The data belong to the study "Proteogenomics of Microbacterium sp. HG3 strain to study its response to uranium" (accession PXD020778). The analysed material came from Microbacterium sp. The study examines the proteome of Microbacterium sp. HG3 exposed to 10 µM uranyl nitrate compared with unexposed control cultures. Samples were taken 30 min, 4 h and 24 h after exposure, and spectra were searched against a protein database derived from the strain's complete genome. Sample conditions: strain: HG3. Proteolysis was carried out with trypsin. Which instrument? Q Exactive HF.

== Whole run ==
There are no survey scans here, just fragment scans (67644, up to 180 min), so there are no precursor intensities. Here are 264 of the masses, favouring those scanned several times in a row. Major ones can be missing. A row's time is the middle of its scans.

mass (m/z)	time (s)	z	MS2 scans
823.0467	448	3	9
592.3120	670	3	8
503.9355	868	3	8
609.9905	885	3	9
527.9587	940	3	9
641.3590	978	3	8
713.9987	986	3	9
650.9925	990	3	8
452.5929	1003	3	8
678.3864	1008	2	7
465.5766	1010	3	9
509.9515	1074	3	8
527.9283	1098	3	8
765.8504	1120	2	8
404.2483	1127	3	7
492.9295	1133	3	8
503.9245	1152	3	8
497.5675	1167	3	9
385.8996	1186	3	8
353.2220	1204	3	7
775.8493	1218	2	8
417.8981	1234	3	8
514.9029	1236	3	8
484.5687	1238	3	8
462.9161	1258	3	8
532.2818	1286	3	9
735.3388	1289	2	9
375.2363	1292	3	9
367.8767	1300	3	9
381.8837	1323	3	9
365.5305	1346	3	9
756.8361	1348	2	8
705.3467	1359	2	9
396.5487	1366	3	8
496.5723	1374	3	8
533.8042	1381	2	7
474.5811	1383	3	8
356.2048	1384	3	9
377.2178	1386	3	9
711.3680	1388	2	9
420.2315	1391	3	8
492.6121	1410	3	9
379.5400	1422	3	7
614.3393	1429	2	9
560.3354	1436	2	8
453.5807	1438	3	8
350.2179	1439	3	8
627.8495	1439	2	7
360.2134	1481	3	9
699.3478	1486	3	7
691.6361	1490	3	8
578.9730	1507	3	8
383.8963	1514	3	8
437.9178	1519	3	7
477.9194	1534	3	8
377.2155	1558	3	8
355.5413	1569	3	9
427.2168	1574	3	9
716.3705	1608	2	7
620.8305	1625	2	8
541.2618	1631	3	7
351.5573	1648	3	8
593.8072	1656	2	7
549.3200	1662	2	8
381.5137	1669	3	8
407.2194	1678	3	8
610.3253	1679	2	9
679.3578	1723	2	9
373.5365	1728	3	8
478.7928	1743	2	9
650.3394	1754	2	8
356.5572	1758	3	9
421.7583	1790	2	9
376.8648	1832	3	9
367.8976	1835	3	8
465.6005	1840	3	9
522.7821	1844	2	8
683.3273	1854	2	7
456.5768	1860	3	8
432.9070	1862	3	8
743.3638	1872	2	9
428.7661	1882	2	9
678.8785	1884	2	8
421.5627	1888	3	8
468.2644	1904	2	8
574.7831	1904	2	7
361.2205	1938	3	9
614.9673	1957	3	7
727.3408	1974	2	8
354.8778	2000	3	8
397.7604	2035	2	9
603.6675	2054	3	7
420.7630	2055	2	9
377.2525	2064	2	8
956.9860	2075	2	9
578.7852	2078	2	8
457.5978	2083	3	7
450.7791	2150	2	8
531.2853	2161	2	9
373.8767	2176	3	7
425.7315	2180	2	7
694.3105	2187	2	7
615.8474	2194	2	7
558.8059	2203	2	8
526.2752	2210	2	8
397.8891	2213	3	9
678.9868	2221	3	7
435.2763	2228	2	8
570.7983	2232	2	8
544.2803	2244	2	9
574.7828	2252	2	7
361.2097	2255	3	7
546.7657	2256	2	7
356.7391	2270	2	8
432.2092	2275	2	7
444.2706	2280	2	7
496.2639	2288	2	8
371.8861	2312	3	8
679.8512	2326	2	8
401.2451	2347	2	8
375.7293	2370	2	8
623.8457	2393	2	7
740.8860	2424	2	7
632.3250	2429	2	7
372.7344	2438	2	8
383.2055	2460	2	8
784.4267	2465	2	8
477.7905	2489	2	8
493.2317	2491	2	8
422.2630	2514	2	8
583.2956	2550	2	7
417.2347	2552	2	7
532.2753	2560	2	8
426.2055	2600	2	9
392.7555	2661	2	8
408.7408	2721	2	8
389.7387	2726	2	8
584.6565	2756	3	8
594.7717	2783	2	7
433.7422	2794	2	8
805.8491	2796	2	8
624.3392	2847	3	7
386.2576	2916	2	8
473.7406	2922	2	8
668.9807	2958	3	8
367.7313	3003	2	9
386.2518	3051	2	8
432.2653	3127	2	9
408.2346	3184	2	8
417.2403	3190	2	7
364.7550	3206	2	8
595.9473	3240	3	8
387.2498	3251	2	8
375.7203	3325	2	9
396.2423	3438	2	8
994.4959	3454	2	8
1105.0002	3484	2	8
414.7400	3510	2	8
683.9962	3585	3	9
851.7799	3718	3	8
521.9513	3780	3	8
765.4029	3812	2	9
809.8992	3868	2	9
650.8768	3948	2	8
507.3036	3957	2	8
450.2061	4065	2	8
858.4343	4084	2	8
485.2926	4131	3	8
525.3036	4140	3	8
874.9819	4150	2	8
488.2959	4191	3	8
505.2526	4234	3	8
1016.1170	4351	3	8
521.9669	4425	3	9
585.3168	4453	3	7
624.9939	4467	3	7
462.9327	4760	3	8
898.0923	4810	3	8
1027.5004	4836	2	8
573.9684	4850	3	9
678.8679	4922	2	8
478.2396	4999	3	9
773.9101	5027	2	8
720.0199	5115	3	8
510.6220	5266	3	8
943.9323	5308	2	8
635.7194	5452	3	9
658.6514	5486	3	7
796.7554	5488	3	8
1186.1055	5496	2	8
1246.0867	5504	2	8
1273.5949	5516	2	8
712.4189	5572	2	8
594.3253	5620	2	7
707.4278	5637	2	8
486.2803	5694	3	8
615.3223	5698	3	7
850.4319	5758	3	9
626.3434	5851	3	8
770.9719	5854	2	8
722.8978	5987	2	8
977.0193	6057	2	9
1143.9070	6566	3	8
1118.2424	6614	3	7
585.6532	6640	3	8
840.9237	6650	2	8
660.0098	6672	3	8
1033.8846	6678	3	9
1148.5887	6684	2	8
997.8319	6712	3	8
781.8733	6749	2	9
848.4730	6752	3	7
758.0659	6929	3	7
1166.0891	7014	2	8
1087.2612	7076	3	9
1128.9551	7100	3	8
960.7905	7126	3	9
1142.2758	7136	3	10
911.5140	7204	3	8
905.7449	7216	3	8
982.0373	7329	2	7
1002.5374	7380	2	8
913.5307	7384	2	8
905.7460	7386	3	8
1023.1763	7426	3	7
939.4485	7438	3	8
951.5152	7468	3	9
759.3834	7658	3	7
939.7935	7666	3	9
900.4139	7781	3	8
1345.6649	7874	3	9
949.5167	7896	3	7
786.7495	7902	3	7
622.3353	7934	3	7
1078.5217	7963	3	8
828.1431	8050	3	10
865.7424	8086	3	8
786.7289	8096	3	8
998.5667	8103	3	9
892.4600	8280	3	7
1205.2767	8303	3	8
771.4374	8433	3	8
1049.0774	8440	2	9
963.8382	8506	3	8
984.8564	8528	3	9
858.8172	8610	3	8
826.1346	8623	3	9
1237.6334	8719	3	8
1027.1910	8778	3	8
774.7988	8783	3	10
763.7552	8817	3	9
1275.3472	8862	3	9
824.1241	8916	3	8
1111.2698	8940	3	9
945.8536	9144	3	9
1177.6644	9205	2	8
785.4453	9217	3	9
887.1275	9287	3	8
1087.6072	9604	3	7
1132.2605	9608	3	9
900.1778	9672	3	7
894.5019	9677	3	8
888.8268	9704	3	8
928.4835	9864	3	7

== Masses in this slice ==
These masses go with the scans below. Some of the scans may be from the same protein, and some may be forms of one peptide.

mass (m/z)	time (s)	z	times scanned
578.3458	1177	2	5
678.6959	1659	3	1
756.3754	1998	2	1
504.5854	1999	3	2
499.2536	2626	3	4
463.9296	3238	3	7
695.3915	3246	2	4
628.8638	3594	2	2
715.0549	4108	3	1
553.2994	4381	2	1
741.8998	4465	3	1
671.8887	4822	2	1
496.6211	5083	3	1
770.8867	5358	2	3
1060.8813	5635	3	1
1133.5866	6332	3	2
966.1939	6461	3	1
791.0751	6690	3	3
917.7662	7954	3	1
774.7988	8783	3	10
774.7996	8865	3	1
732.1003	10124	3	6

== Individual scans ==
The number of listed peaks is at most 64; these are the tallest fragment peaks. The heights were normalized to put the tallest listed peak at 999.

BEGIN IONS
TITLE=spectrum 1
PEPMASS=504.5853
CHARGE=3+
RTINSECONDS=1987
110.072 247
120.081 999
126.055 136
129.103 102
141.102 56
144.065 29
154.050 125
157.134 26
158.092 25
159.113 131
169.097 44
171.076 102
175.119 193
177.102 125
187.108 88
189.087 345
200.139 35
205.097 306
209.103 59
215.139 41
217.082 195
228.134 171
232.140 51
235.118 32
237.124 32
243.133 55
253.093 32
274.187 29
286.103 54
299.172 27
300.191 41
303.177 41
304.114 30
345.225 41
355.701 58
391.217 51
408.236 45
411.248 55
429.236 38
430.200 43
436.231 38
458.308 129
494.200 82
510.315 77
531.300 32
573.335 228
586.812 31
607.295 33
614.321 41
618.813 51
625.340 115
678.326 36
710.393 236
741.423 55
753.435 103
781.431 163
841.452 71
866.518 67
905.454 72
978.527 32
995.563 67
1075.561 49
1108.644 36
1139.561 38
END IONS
ID: FGAPPHGGIALGM[Oxidation]DR (confident, 99%)
Protein: Aspartate--tRNA ligase (aspS, A0ACD4B8C9, Microbacterium maritypicum)
Identified fragments:
* 120.08 = immonium F
* 205.10 = b(2)
* 110.07 = immonium H
* 175.12 = y(1)
* 228.13 = int(GGI)
* 177.10 = a(2)
* 494.20 = y(4)
* 905.45 = b(10)
* 841.45 = y(9)-CH4SO
* 618.81 = y(12)(2+)
* 1075.56 = b(12)
* 614.32 = y(6)-CH4SO
* 1139.56 = y(11)
* 678.33 = y(6)
* 607.30 = b(6)
* 586.81 = y(12)-CH4SO(2+)
* 299.17 = int(GGIA)
* 158.09 = y(1)-NH3
Probably co-isolated: SESVIELKDVHVR (3+, m/z 504.28): b(2) 217.08, y(2) 274.19, b(3) 304.11, y(3) 411.25, y(4) 510.32, y(5) 625.34, y(6) 753.44, y(7) 866.52, y(8) 995.56, y(9) 1108.64

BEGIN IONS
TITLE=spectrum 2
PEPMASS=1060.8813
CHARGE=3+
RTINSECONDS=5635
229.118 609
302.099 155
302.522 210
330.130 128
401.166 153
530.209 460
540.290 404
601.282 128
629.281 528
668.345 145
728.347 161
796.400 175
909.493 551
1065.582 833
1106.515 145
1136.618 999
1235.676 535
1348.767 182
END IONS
ID: DIADDVVLGDFKDKEGDIVAGVIQQGPNPR (probable, 90%)
Protein: Transcription termination/antitermination protein NusA (nusA, A0A4Y4B6R1, Microbacterium maritypicum)
Identified fragments:
* 1136.62 = y(11)
* 1065.58 = y(10)
* 229.12 = b(2)
* 909.49 = y(8)
* 1235.68 = y(12)
* 629.28 = b(6)
* 530.21 = b(5)
* 540.29 = y(5)
* 1348.77 = y(13)
* 796.40 = y(7)
* 728.35 = b(7)
* 302.10 = int(ADD)
* 401.17 = int(ADDV)
* 668.35 = y(6)
* 330.13 = int(DDV)
* 601.28 = a(6)

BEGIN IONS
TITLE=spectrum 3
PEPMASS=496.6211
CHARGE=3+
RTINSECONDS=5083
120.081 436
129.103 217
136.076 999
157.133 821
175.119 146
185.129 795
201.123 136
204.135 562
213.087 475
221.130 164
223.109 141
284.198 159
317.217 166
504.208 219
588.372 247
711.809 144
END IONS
ID: ALVPDYQLSLAIGK (probable, 90%)
Protein: Transcription termination/antitermination protein NusA (nusA, A0A4Y4B6R1, Microbacterium maritypicum)
Identified fragments:
* 136.08 = immonium Y
* 157.13 = a(2)
* 185.13 = b(2)
* 204.14 = y(2)
* 213.09 = int(PD)
* 588.37 = y(6)
* 504.21 = int(PDYQ)
* 129.10 = y(1)-H2O
* 317.22 = y(3)
* 284.20 = b(3)
* 201.12 = int(LS)

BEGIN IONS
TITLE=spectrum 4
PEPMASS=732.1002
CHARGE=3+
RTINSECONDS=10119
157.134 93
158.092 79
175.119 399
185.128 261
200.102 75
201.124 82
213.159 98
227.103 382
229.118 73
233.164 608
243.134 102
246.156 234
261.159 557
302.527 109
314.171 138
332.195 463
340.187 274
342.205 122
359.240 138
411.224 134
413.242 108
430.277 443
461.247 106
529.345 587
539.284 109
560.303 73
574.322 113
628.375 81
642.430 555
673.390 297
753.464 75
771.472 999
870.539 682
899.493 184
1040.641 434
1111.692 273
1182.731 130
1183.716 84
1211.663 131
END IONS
ID: LFALEVPEIAAGLVEIVALAR (confident, 99%)
Protein: Transcription termination/antitermination protein NusA (nusA, A0A4Y4B6R1, Microbacterium maritypicum)
Identified fragments:
* 771.47 = y(7)
* 870.54 = y(8)
* 233.16 = a(2)
* 529.35 = y(5)
* 261.16 = b(2)
* 642.43 = y(6)
* 332.20 = b(3)
* 430.28 = y(4)
* 1040.64 = y(10)
* 175.12 = y(1)
* 227.10 = int(PE)
* 673.39 = b(6)
* 340.19 = int(PEI)
* 1111.69 = y(11)
* 185.13 = int(AL)
* 246.16 = y(2)
* 899.49 = b(8)
* 314.17 = int(ALE)
* 359.24 = y(3)
* 411.22 = int(PEIA)
* 1211.66 = b(12)
* 1182.73 = y(12)
* 342.21 = int(LEV)
* 574.32 = b(5)
* 539.28 = int(PEIAAG)
* 413.24 = int(ALEV)
* 243.13 = int(LE)
* 213.16 = int(LV)
* 157.13 = int(AL-CO)
* 201.12 = int(EV-CO)
* 158.09 = y(1)-NH3
* 753.46 = y(7)-H2O
* 200.10 = int(AAG)
* 229.12 = int(EV)

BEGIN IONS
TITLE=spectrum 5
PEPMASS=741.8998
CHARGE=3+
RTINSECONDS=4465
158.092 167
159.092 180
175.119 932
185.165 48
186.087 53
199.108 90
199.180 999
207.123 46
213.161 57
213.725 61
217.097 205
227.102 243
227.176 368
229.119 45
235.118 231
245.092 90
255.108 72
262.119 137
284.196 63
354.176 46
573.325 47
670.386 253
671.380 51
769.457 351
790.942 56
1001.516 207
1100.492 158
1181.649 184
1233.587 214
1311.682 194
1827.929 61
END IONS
ID: no reliable match

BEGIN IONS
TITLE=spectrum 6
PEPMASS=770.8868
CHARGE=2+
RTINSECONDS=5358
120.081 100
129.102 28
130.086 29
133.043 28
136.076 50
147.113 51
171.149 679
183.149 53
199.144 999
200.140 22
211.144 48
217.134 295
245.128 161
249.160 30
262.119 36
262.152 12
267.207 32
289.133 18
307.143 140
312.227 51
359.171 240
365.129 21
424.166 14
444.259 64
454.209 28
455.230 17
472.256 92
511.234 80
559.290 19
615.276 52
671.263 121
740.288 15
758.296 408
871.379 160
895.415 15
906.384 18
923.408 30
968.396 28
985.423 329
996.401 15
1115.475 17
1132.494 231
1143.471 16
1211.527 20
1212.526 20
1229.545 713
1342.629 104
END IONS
ID: VVLPFNISC[Carbamidomethyl]GFC[Carbamidomethyl]K (confident, 99%)
Identified fragments:
* 199.14 = b(2)
* 1229.55 = y(10)
* 171.15 = a(2)
* 758.30 = y(6)
* 985.42 = y(8)
* 217.13 = int(PF-CO)
* 359.17 = int(PFN)
* 1132.49 = y(9)
* 245.13 = int(PF)
* 871.38 = y(7)
* 307.14 = y(2)
* 671.26 = y(5)
* 1342.63 = y(11)
* 120.08 = immonium F
* 472.26 = int(LPFN)
* 511.23 = y(4)
* 183.15 = int(LP-CO)
* 615.28 = y(10)(2+)
* 147.11 = y(1)
* 312.23 = b(3)
* 211.14 = int(LP)
* 262.12 = int(FN)
* 130.09 = y(1)-NH3
* 129.10 = y(1)-H2O
* 454.21 = y(3)
* 133.04 = immonium C(cam)
* 968.40 = y(8)-NH3
* 365.13 = int(C[Carbamidomethyl]GF)
* 1212.53 = y(10)-NH3
* 1211.53 = y(10)-H2O
* 559.29 = int(PFNIS)
* 289.13 = y(2)-H2O
* 1115.48 = y(9)-NH3
* 740.29 = y(6)-H2O

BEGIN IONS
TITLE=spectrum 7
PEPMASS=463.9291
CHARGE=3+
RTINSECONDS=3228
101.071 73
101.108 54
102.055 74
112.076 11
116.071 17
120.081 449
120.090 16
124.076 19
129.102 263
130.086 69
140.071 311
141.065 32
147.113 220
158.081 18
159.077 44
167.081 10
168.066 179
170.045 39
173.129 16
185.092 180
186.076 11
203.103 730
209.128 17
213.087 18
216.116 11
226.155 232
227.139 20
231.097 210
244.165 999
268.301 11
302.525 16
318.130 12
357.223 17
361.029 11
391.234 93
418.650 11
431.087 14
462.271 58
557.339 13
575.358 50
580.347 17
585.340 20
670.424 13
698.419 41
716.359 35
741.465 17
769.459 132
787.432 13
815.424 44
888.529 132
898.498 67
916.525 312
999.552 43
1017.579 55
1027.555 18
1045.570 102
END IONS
ID: TESIREVIAFPK (confident, 99%)
Protein: Aspartate--tRNA ligase (aspS, A0ACD4B8C9, Microbacterium maritypicum)
Identified fragments:
* 244.17 = y(2)
* 203.10 = a(2)
* 120.08 = immonium F
* 129.10 = y(1)-H2O
* 226.16 = y(2)-H2O
* 147.11 = y(1)
* 231.10 = b(2)
* 391.23 = y(3)
* 102.06 = immonium E
* 130.09 = y(1)-NH3
* 462.27 = y(4)
* 101.11 = immonium K
* 575.36 = y(5)
* 815.42 = b(7)
* 999.55 = b(9)
* 716.36 = b(6)
* 227.14 = y(2)-NH3
* 213.09 = b(2)-H2O
* 580.35 = y(10)(2+)
* 357.22 = int(SIR)
* 787.43 = a(7)
* 318.13 = b(3)

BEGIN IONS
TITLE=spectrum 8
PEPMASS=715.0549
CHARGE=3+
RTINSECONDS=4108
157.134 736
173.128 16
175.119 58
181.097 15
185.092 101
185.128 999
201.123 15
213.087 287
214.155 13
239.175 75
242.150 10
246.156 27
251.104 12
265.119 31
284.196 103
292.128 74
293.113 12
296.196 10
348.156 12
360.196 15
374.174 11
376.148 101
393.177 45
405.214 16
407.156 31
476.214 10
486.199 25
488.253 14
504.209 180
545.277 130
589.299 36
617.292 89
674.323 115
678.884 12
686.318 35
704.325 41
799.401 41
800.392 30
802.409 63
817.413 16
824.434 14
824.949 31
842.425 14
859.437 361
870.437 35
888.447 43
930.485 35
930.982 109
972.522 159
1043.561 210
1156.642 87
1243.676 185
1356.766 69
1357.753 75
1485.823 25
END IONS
Relative to scan 3, the neutral mass is about 655.30 Da heavier. Recurring here: scan 3's b(2) and b(3). Shifted by that mass: scan 3's y(2) to 859.44 (y(8) here), y(3) to 972.52 (y(9) here), y(6) to 1243.68 (y(12) here).
ID: ALVPDYQLSLAIGKEGQNAR (confident, 99%)
Protein: Transcription termination/antitermination protein NusA (nusA, A0A4Y4B6R1, Microbacterium maritypicum)
Identified fragments:
* 185.13 = b(2)
* 157.13 = a(2)
* 859.44 = y(8)
* 213.09 = int(PD)
* 1043.56 = y(10)
* 1243.68 = y(12)
* 504.21 = int(PDYQ)
* 972.52 = y(9)
* 545.28 = y(5)
* 674.32 = y(6)
* 284.20 = b(3)
* 376.15 = int(PDY)
* 185.09 = int(PD-CO)
* 617.29 = int(PDYQL)
* 1156.64 = y(11)
* 292.13 = int(YQ)
* 1356.77 = y(13)
* 802.41 = y(7)
* 175.12 = y(1)
* 704.33 = int(PDYQLS)
* 930.49 = y(17)(2+)
* 407.16 = int(DYQ)
* 246.16 = y(2)
* 173.13 = int(LS-CO)
* 405.21 = int(YQL)
* 201.12 = int(LS)
* 360.20 = y(3)
* 824.43 = y(15)(2+)
* 488.25 = y(4)
* 214.16 = int(QL-CO)
* 678.88 = y(13)(2+)
* 242.15 = int(QL)

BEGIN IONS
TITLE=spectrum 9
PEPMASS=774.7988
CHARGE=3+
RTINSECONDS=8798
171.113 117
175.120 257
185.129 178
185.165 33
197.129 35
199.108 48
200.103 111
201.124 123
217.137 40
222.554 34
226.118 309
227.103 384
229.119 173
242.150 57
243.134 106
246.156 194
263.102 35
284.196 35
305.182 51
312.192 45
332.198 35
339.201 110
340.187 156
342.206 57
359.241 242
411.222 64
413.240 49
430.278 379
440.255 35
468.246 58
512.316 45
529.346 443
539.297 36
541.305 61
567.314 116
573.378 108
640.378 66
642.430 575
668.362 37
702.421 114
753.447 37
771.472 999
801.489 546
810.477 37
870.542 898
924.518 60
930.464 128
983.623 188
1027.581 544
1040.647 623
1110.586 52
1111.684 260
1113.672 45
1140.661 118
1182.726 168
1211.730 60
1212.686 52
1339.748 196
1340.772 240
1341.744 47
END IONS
Compared with scan 4, this peptide measures about 128.10 Da heavier. Recurring here: scan 4's y(4), y(5), y(6), y(7), y(8), y(10), y(11) and y(12). Moved by the same mass: that scan's b(5) to 702.42 (b(6) here), b(6) to 801.49 (b(7) here), b(8) to 1027.58 (b(9) here).
ID: KLFALEVPEIAAGLVEIVALAR (confident, 99%)
Protein: Transcription termination/antitermination protein NusA (nusA, A0A4Y4B6R1, Microbacterium maritypicum)
Identified fragments:
* 771.47 = y(7)
* 870.54 = y(8)
* 1040.65 = y(10)
* 642.43 = y(6)
* 801.49 = b(7)
* 1027.58 = b(9)
* 529.35 = y(5)
* 227.10 = int(PE)
* 430.28 = y(4)
* 1111.68 = y(11)
* 175.12 = y(1)
* 359.24 = y(3)
* 246.16 = y(2)
* 983.62 = y(9)
* 185.13 = int(AL)
* 229.12 = int(EV)
* 1182.73 = y(12)
* 340.19 = int(PEI)
* 201.12 = int(EV-CO)
* 1140.66 = b(10)
* 171.11 = int(GL)
* 702.42 = b(6)
* 200.10 = int(AAG)
* 573.38 = b(5)
* 243.13 = int(LE)
* 411.22 = int(PEIA)
* 242.15 = int(AGL)
* 413.24 = int(ALEV)
* 199.11 = int(PE-CO)
* 512.32 = y(5)-NH3
* 197.13 = int(VP)
* 284.20 = int(IVA)
* 332.20 = int(LFA)

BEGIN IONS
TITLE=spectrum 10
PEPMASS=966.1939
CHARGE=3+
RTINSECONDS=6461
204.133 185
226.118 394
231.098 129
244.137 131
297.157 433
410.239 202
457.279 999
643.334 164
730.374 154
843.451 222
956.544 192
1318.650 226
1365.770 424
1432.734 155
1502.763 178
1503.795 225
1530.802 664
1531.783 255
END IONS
ID: SSGVGEFDRVLGGGIVPGAAILLSGEPGVGK isolated at M+1 (probable, 90%)
Protein: DNA repair protein RadA (radA, A0A4Y4B900, Microbacterium maritypicum)
Identified fragments:
* 457.28 = y(5)
* 1530.80 = b(16)
* 297.16 = int(PGAA)
* 1365.77 = y(15)
* 226.12 = int(PGA)
* 1318.65 = b(14)
* 843.45 = y(9)
* 410.24 = int(PGAAI)
* 956.54 = y(10)
* 204.13 = y(2)
* 643.33 = y(7)
* 730.37 = y(8)

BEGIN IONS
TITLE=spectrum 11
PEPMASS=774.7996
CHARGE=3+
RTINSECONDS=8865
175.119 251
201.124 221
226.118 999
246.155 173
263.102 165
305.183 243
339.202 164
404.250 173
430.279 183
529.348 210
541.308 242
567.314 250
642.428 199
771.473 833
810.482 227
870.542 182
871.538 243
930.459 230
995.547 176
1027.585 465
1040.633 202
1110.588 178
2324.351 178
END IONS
Same precursor as scan 9. The peaks in common include scan 9's y(1), y(2), y(4), y(5), y(6), y(7), y(8) and y(10).
ID: KLFALEVPEIAAGLVEIVALAR (probable, 90%)
Protein: Transcription termination/antitermination protein NusA (nusA, A0A4Y4B6R1, Microbacterium maritypicum)
Identified fragments:
* 771.47 = y(7)
* 1027.59 = b(9)
* 175.12 = y(1)
* 529.35 = y(5)
* 1040.63 = y(10)
* 642.43 = y(6)
* 430.28 = y(4)
* 870.54 = y(8)
* 246.16 = y(2)
Probably co-isolated: GIPQIEVTFDIDANGIVHVSAK (3+, m/z 775.08): y(3) 305.18, y(4) 404.25, y(5) 541.31, y(8) 810.48, y(11) 1110.59

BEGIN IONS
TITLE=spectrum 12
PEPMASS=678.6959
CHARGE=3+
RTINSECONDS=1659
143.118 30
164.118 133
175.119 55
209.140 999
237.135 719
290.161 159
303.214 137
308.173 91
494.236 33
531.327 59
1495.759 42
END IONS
ID: HVAADGVTPEGVRVDLDRK (probable, 90%)
Protein: Transcription termination/antitermination protein NusA (nusA, A0A4Y4B6R1, Microbacterium maritypicum)
Identified fragments:
* 209.14 = a(2)
* 237.14 = b(2)
* 290.16 = b(3)-H2O
* 303.21 = y(2)
* 308.17 = b(3)
* 531.33 = y(4)
* 494.24 = b(5)

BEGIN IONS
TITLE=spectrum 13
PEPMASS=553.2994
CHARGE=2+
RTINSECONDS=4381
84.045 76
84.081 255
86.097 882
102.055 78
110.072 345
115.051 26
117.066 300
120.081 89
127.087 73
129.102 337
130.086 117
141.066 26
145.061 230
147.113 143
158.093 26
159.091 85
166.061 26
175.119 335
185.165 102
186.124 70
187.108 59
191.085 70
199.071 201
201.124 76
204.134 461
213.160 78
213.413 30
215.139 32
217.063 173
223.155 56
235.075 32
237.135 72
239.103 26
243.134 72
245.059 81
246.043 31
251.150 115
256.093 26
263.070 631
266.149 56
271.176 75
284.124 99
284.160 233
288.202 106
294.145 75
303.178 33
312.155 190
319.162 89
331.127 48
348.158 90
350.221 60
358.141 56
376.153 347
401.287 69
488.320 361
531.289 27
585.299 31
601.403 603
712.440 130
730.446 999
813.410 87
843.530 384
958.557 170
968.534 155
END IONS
ID: M[Oxidation]DIELSLLR (confident, 99%)
Protein: Transcription termination/antitermination protein NusA (nusA, A0A4Y4B6R1, Microbacterium maritypicum)
Identified fragments:
* 730.45 = y(6)
* 86.10 = immonium L/I
* 263.07 = b(2)
* 601.40 = y(5)
* 843.53 = y(7)
* 488.32 = y(4)
* 376.15 = b(3)
* 175.12 = y(1)
* 199.07 = b(2)-CH4SO
* 312.16 = b(3)-CH4SO
* 958.56 = y(8)
* 712.44 = y(6)-H2O
* 288.20 = y(2)
* 348.16 = a(3)
* 245.06 = b(2)-H2O
* 102.06 = immonium E
* 201.12 = int(LS)
* 84.05 = immonium E-H2O
* 271.18 = y(2)-NH3
* 243.13 = int(IE)
* 401.29 = y(3)
* 358.14 = b(3)-H2O
* 235.08 = a(2)
* 215.14 = int(IE-CO)
* 158.09 = y(1)-NH3

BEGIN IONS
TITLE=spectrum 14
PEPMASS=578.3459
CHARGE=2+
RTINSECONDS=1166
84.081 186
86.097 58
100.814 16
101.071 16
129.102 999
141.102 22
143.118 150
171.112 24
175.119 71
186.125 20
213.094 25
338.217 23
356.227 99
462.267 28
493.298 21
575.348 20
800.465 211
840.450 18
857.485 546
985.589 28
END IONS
ID: GLKGPQITVSR (confident, 99%)
Protein: Transcription termination/antitermination protein NusA (nusA, A0A4Y4B6R1, Microbacterium maritypicum)
Identified fragments:
* 857.49 = y(8)
* 800.47 = y(7)
* 84.08 = immonium K-NH3
* 143.12 = a(2)
* 356.23 = b(4)
* 175.12 = y(1)
* 86.10 = immonium L/I
* 462.27 = y(4)
* 985.59 = y(9)
* 171.11 = b(2)
* 338.22 = b(4)-H2O
* 493.30 = y(9)(2+)
* 186.13 = int(KG)
* 575.35 = y(5)
* 840.45 = y(8)-NH3
* 101.07 = immonium Q

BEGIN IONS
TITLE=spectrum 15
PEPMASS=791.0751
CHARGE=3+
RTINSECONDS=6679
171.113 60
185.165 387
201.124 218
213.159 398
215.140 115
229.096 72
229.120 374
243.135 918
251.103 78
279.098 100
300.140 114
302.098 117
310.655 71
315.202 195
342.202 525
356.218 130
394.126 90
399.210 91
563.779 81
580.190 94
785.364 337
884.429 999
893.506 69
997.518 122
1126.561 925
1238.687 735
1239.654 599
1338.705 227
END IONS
ID: IDIVDYDADLPTFVAHALSPAK (possible, 60%)
Protein: Transcription termination/antitermination protein NusA (nusA, A0A4Y4B6R1, Microbacterium maritypicum), if the peptide is right
Identified fragments:
* 884.43 = b(16)-H2O(2+)
* 1238.69 = y(12)
* 342.20 = b(3)
* 229.12 = b(2)
* 201.12 = a(2)
* 315.20 = y(3)
* 302.10 = int(DAD)
* 394.13 = int(DYD)

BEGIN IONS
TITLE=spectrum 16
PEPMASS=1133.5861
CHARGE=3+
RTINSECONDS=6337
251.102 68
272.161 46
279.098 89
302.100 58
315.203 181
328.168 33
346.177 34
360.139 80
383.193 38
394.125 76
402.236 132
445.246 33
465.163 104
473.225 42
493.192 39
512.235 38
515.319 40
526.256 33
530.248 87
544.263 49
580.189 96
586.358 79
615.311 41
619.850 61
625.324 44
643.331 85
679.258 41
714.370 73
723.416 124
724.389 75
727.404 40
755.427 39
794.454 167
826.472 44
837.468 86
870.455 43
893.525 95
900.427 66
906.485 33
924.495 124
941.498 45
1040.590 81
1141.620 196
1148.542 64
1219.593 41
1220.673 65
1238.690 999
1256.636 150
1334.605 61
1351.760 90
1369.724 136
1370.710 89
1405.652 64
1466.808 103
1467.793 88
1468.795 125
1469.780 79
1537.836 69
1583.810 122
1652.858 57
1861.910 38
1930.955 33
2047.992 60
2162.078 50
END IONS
ID: AVTEELAGEKIDIVDYDADLPTFVAHALSPAK (confident, 99%)
Protein: Transcription termination/antitermination protein NusA (nusA, A0A4Y4B6R1, Microbacterium maritypicum)
Identified fragments:
* 1238.69 = y(12)
* 1141.62 = b(11)
* 315.20 = y(3)
* 794.45 = y(8)
* 1256.64 = b(12)
* 1369.72 = b(13)
* 402.24 = y(4)
* 1468.80 = b(14)
* 723.42 = y(7)
* 1583.81 = b(15)
* 465.16 = int(DYDA)
* 1466.81 = y(14)
* 893.53 = y(9)
* 1351.76 = y(13)
* 279.10 = int(DY)
* 530.25 = b(5)
* 643.33 = b(6)
* 1040.59 = y(10)
* 360.14 = int(TEE)
* 586.36 = y(6)
* 394.13 = int(DYD)
* 714.37 = b(7)
* 1537.84 = y(15)
* 251.10 = int(DY-CO)
* 900.43 = b(9)
* 1220.67 = y(12)-H2O
* 619.85 = y(12)(2+)
* 2047.99 = b(19)
* 302.10 = int(DAD)
* 1652.86 = y(16)
* 272.16 = b(3)
* 625.32 = b(6)-H2O
* 473.23 = int(TEEL)
* 515.32 = y(5)
* 493.19 = int(VDYD)
* 383.19 = b(4)-H2O
* 512.24 = b(5)-H2O
* 1861.91 = b(17)
* 346.18 = int(PTF)
* 328.17 = int(PTF-H2O)
* 445.25 = int(PTFV)
* 1930.96 = y(18)

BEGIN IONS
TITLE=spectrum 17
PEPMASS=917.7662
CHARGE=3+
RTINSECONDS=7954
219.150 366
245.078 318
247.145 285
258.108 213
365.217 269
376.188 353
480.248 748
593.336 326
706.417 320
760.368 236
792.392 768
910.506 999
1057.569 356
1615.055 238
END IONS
ID: VFEVM[Oxidation]GISDEQADEQFGFLLDAFK (probable, 90%)
Protein: Aspartate--tRNA ligase (aspS, A0ACD4B8C9, Microbacterium maritypicum)
Identified fragments:
* 910.51 = y(8)
* 792.39 = b(7)
* 480.25 = y(4)
* 219.15 = a(2)
* 1057.57 = y(9)
* 376.19 = b(3)
* 593.34 = y(5)
* 706.42 = y(6)
* 245.08 = int(DE)
* 247.15 = b(2)
* 365.22 = y(3)
* 258.11 = int(EQ)

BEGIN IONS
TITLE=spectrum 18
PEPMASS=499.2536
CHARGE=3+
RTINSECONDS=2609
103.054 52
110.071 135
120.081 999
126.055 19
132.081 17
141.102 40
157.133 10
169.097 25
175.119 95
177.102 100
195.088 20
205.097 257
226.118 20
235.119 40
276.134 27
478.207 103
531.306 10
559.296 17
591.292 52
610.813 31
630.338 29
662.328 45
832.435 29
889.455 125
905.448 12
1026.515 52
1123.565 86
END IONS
Relative to scan 1, this peptide measures about 16.00 Da lighter. Recurring here: that scan's b(2) and y(1). Shifted by that mass, divided by the ion's charge: that scan's y(4) to 478.21, y(6) to 662.33, y(11) to 1123.57, y(12)(2+) to 610.81.
ID: FGAPPHGGIALGMDR (confident, 99%)
Protein: Aspartate--tRNA ligase (aspS, A0ACD4B8C9, Microbacterium maritypicum)
Identified fragments:
* 120.08 = immonium F
* 205.10 = b(2)
* 110.07 = immonium H
* 889.46 = y(9)
* 478.21 = y(4)
* 177.10 = a(2)
* 175.12 = y(1)
* 1123.57 = y(11)
* 1026.52 = y(10)
* 591.29 = y(5)
* 662.33 = y(6)
* 141.10 = int(AP-CO)
* 235.12 = int(PH)
* 610.81 = y(12)(2+)
* 832.44 = y(8)
* 276.13 = b(3)
* 169.10 = int(AP)
* 195.09 = int(HG)
* 226.12 = int(GAP)
* 559.30 = int(PPHGGI)

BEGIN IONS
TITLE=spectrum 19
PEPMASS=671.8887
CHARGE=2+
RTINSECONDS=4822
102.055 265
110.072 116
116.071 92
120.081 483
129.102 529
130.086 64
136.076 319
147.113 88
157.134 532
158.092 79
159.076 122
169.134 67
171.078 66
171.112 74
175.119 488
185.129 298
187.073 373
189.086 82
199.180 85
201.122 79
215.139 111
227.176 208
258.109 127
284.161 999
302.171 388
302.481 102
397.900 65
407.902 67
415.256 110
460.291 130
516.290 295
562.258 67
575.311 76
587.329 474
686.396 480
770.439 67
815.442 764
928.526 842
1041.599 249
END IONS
ID: STLLLEVAAQAAR (confident, 99%)
Protein: DNA repair protein RadA (radA, A0A4Y4B900, Microbacterium maritypicum)
Identified fragments:
* 284.16 = b(3)-H2O
* 928.53 = y(9)
* 815.44 = y(8)
* 175.12 = y(1)
* 686.40 = y(7)
* 587.33 = y(6)
* 302.17 = b(3)
* 516.29 = y(5)
* 102.06 = immonium E
* 1041.60 = y(10)
* 227.18 = int(LL)
* 215.14 = int(TL)
* 415.26 = b(4)
* 199.18 = int(LL-CO)
* 189.09 = b(2)
* 158.09 = y(1)-NH3
* 171.11 = int(VA)
* 171.08 = b(2)-H2O

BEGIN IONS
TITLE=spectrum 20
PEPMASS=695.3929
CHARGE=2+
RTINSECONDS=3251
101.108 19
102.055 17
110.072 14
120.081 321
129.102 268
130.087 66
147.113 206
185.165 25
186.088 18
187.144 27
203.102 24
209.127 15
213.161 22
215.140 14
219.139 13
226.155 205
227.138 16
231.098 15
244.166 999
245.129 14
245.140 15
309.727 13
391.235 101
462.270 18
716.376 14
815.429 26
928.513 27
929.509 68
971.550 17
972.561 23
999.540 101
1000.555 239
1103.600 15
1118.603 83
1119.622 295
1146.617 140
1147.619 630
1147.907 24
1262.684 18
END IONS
The same neutral mass as scan 7, in a different charge state and at about the same time. Recurring here: that scan's b(2), b(7), b(9), y(1), y(2), y(3) and y(4).
ID: TESIREVIAFPK (confident, 99%)
Protein: Aspartate--tRNA ligase (aspS, A0ACD4B8C9, Microbacterium maritypicum)
Identified fragments:
* 244.17 = y(2)
* 120.08 = immonium F
* 129.10 = y(1)-H2O
* 147.11 = y(1)
* 226.16 = y(2)-H2O
* 1146.62 = b(10)
* 391.24 = y(3)
* 999.54 = b(9)
* 130.09 = y(1)-NH3
* 928.51 = b(8)
* 815.43 = b(7)
* 185.17 = int(VI-CO)
* 203.10 = a(2)
* 213.16 = int(VI)
* 101.11 = immonium K
* 462.27 = y(4)
* 971.55 = a(9)
* 102.06 = immonium E
* 227.14 = y(2)-NH3
* 231.10 = b(2)
* 245.13 = int(FP)

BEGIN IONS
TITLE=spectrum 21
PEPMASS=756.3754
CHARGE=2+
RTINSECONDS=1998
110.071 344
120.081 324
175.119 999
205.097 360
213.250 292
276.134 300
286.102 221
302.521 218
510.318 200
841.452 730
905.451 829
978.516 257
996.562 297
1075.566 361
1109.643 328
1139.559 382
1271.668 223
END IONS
The same neutral mass as scan 1, in a different charge state and at about the same time. Recurring here: scan 1's b(2), b(12), y(1) and y(11).
ID: FGAPPHGGIALGM[Oxidation]DR (probable, 90%)
Protein: Aspartate--tRNA ligase (aspS, A0ACD4B8C9, Microbacterium maritypicum)
Identified fragments:
* 175.12 = y(1)
* 841.45 = y(9)-CH4SO
* 1139.56 = y(11)
* 1075.57 = b(12)
* 205.10 = b(2)
* 110.07 = immonium H
* 120.08 = immonium F
* 276.13 = b(3)

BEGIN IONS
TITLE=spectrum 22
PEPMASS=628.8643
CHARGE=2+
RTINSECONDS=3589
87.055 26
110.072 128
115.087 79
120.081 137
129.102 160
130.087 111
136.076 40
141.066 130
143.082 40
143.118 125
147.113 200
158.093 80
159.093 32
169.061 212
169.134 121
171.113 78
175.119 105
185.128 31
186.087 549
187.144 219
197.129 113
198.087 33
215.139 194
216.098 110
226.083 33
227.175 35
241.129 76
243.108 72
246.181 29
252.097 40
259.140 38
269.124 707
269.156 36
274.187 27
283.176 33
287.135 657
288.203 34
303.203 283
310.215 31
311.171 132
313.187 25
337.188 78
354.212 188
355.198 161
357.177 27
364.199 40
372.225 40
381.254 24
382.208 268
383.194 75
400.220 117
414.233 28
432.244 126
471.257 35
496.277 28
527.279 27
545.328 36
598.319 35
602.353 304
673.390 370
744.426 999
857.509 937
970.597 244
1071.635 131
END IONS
ID: ANTLIAAGLEGVK (confident, 99%)
Identified fragments:
* 744.43 = y(8)
* 857.51 = y(9)
* 269.12 = b(3)-H2O
* 287.14 = b(3)
* 186.09 = b(2)
* 673.39 = y(7)
* 602.35 = y(6)
* 303.20 = y(3)
* 382.21 = b(4)-H2O
* 970.60 = y(10)
* 187.14 = int(TL-CO)
* 169.06 = b(2)-NH3
* 147.11 = y(1)
* 215.14 = int(TL)
* 129.10 = y(1)-H2O
* 1071.64 = y(11)
* 432.24 = y(4)
* 143.12 = int(GL-CO)
* 400.22 = b(4)
* 197.13 = int(TL-H2O)
* 130.09 = y(1)-NH3
* 216.10 = int(NT)
* 158.09 = a(2)
* 115.09 = int(AA-CO)
* 171.11 = int(GL)
* 383.19 = b(4)-NH3
* 364.20 = y(8)-NH3(2+)
* 143.08 = int(AA)
* 372.23 = a(4)
* 259.14 = a(3)
* 545.33 = y(5)
* 227.18 = int(LI)
* 198.09 = int(NT-H2O)
* 185.13 = int(IA)
* 246.18 = y(2)
* 496.28 = b(5)-NH3
* 414.23 = y(4)-H2O
* 357.18 = int(GLEG)
* 87.06 = immonium N
* 313.19 = int(IAAG)

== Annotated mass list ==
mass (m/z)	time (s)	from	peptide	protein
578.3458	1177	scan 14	GLKGPQITVSR	nusA
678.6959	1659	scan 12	HVAADGVTPEGVRVDLDRK	nusA
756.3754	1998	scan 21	FGAPPHGGIALGM[Oxidation]DR	aspS
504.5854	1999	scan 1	FGAPPHGGIALGM[Oxidation]DR	aspS
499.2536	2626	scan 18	FGAPPHGGIALGMDR	aspS
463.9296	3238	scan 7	TESIREVIAFPK	aspS
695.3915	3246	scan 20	TESIREVIAFPK	aspS
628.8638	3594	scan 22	ANTLIAAGLEGVK	-
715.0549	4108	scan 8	ALVPDYQLSLAIGKEGQNAR	nusA
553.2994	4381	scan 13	M[Oxidation]DIELSLLR	nusA
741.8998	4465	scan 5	not assigned	-
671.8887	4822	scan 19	STLLLEVAAQAAR	radA
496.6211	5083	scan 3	ALVPDYQLSLAIGK	nusA
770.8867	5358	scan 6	VVLPFNISC[Carbamidomethyl]GFC[Carbamidomethyl]K	-
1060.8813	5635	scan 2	DIADDVVLGDFKDKEGDIVAGVIQQGPNPR	nusA
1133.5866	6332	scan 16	AVTEELAGEKIDIVDYDADLPTFVAHALSPAK	nusA
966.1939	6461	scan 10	SSGVGEFDRVLGGGIVPGAAILLSGEPGVGK isolated at M+1	radA
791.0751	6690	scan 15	IDIVDYDADLPTFVAHALSPAK (uncertain)	nusA, if the peptide is right
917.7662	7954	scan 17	VFEVM[Oxidation]GISDEQADEQFGFLLDAFK	aspS
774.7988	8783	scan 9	KLFALEVPEIAAGLVEIVALAR	nusA
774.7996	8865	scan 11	KLFALEVPEIAAGLVEIVALAR	nusA
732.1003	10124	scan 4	LFALEVPEIAAGLVEIVALAR	nusA

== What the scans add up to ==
- Scans 1, 7, 17, 18, 20 and 21: 3 peptides of Aspartate--tRNA ligase (aspS, A0ACD4B8C9, Microbacterium maritypicum). These scans cover residues 502-540 and 548-559 of its 593 residues.
- Scans 2, 3, 4, 8, 9, 11, 12, 13, 14 and 16: 9 peptides of Transcription termination/antitermination protein NusA (nusA, A0A4Y4B6R1, Microbacterium maritypicum). These scans cover residues 1-9, 37-55, 101-130, 170-180, 188-209, 242-273 and 289-308 of its 327 residues. Scan 15 may belong here too.
- Scans 10 and 19: 2 peptides of DNA repair protein RadA (radA, A0A4Y4B900, Microbacterium maritypicum). These scans cover residues 75-118 of its 455 residues.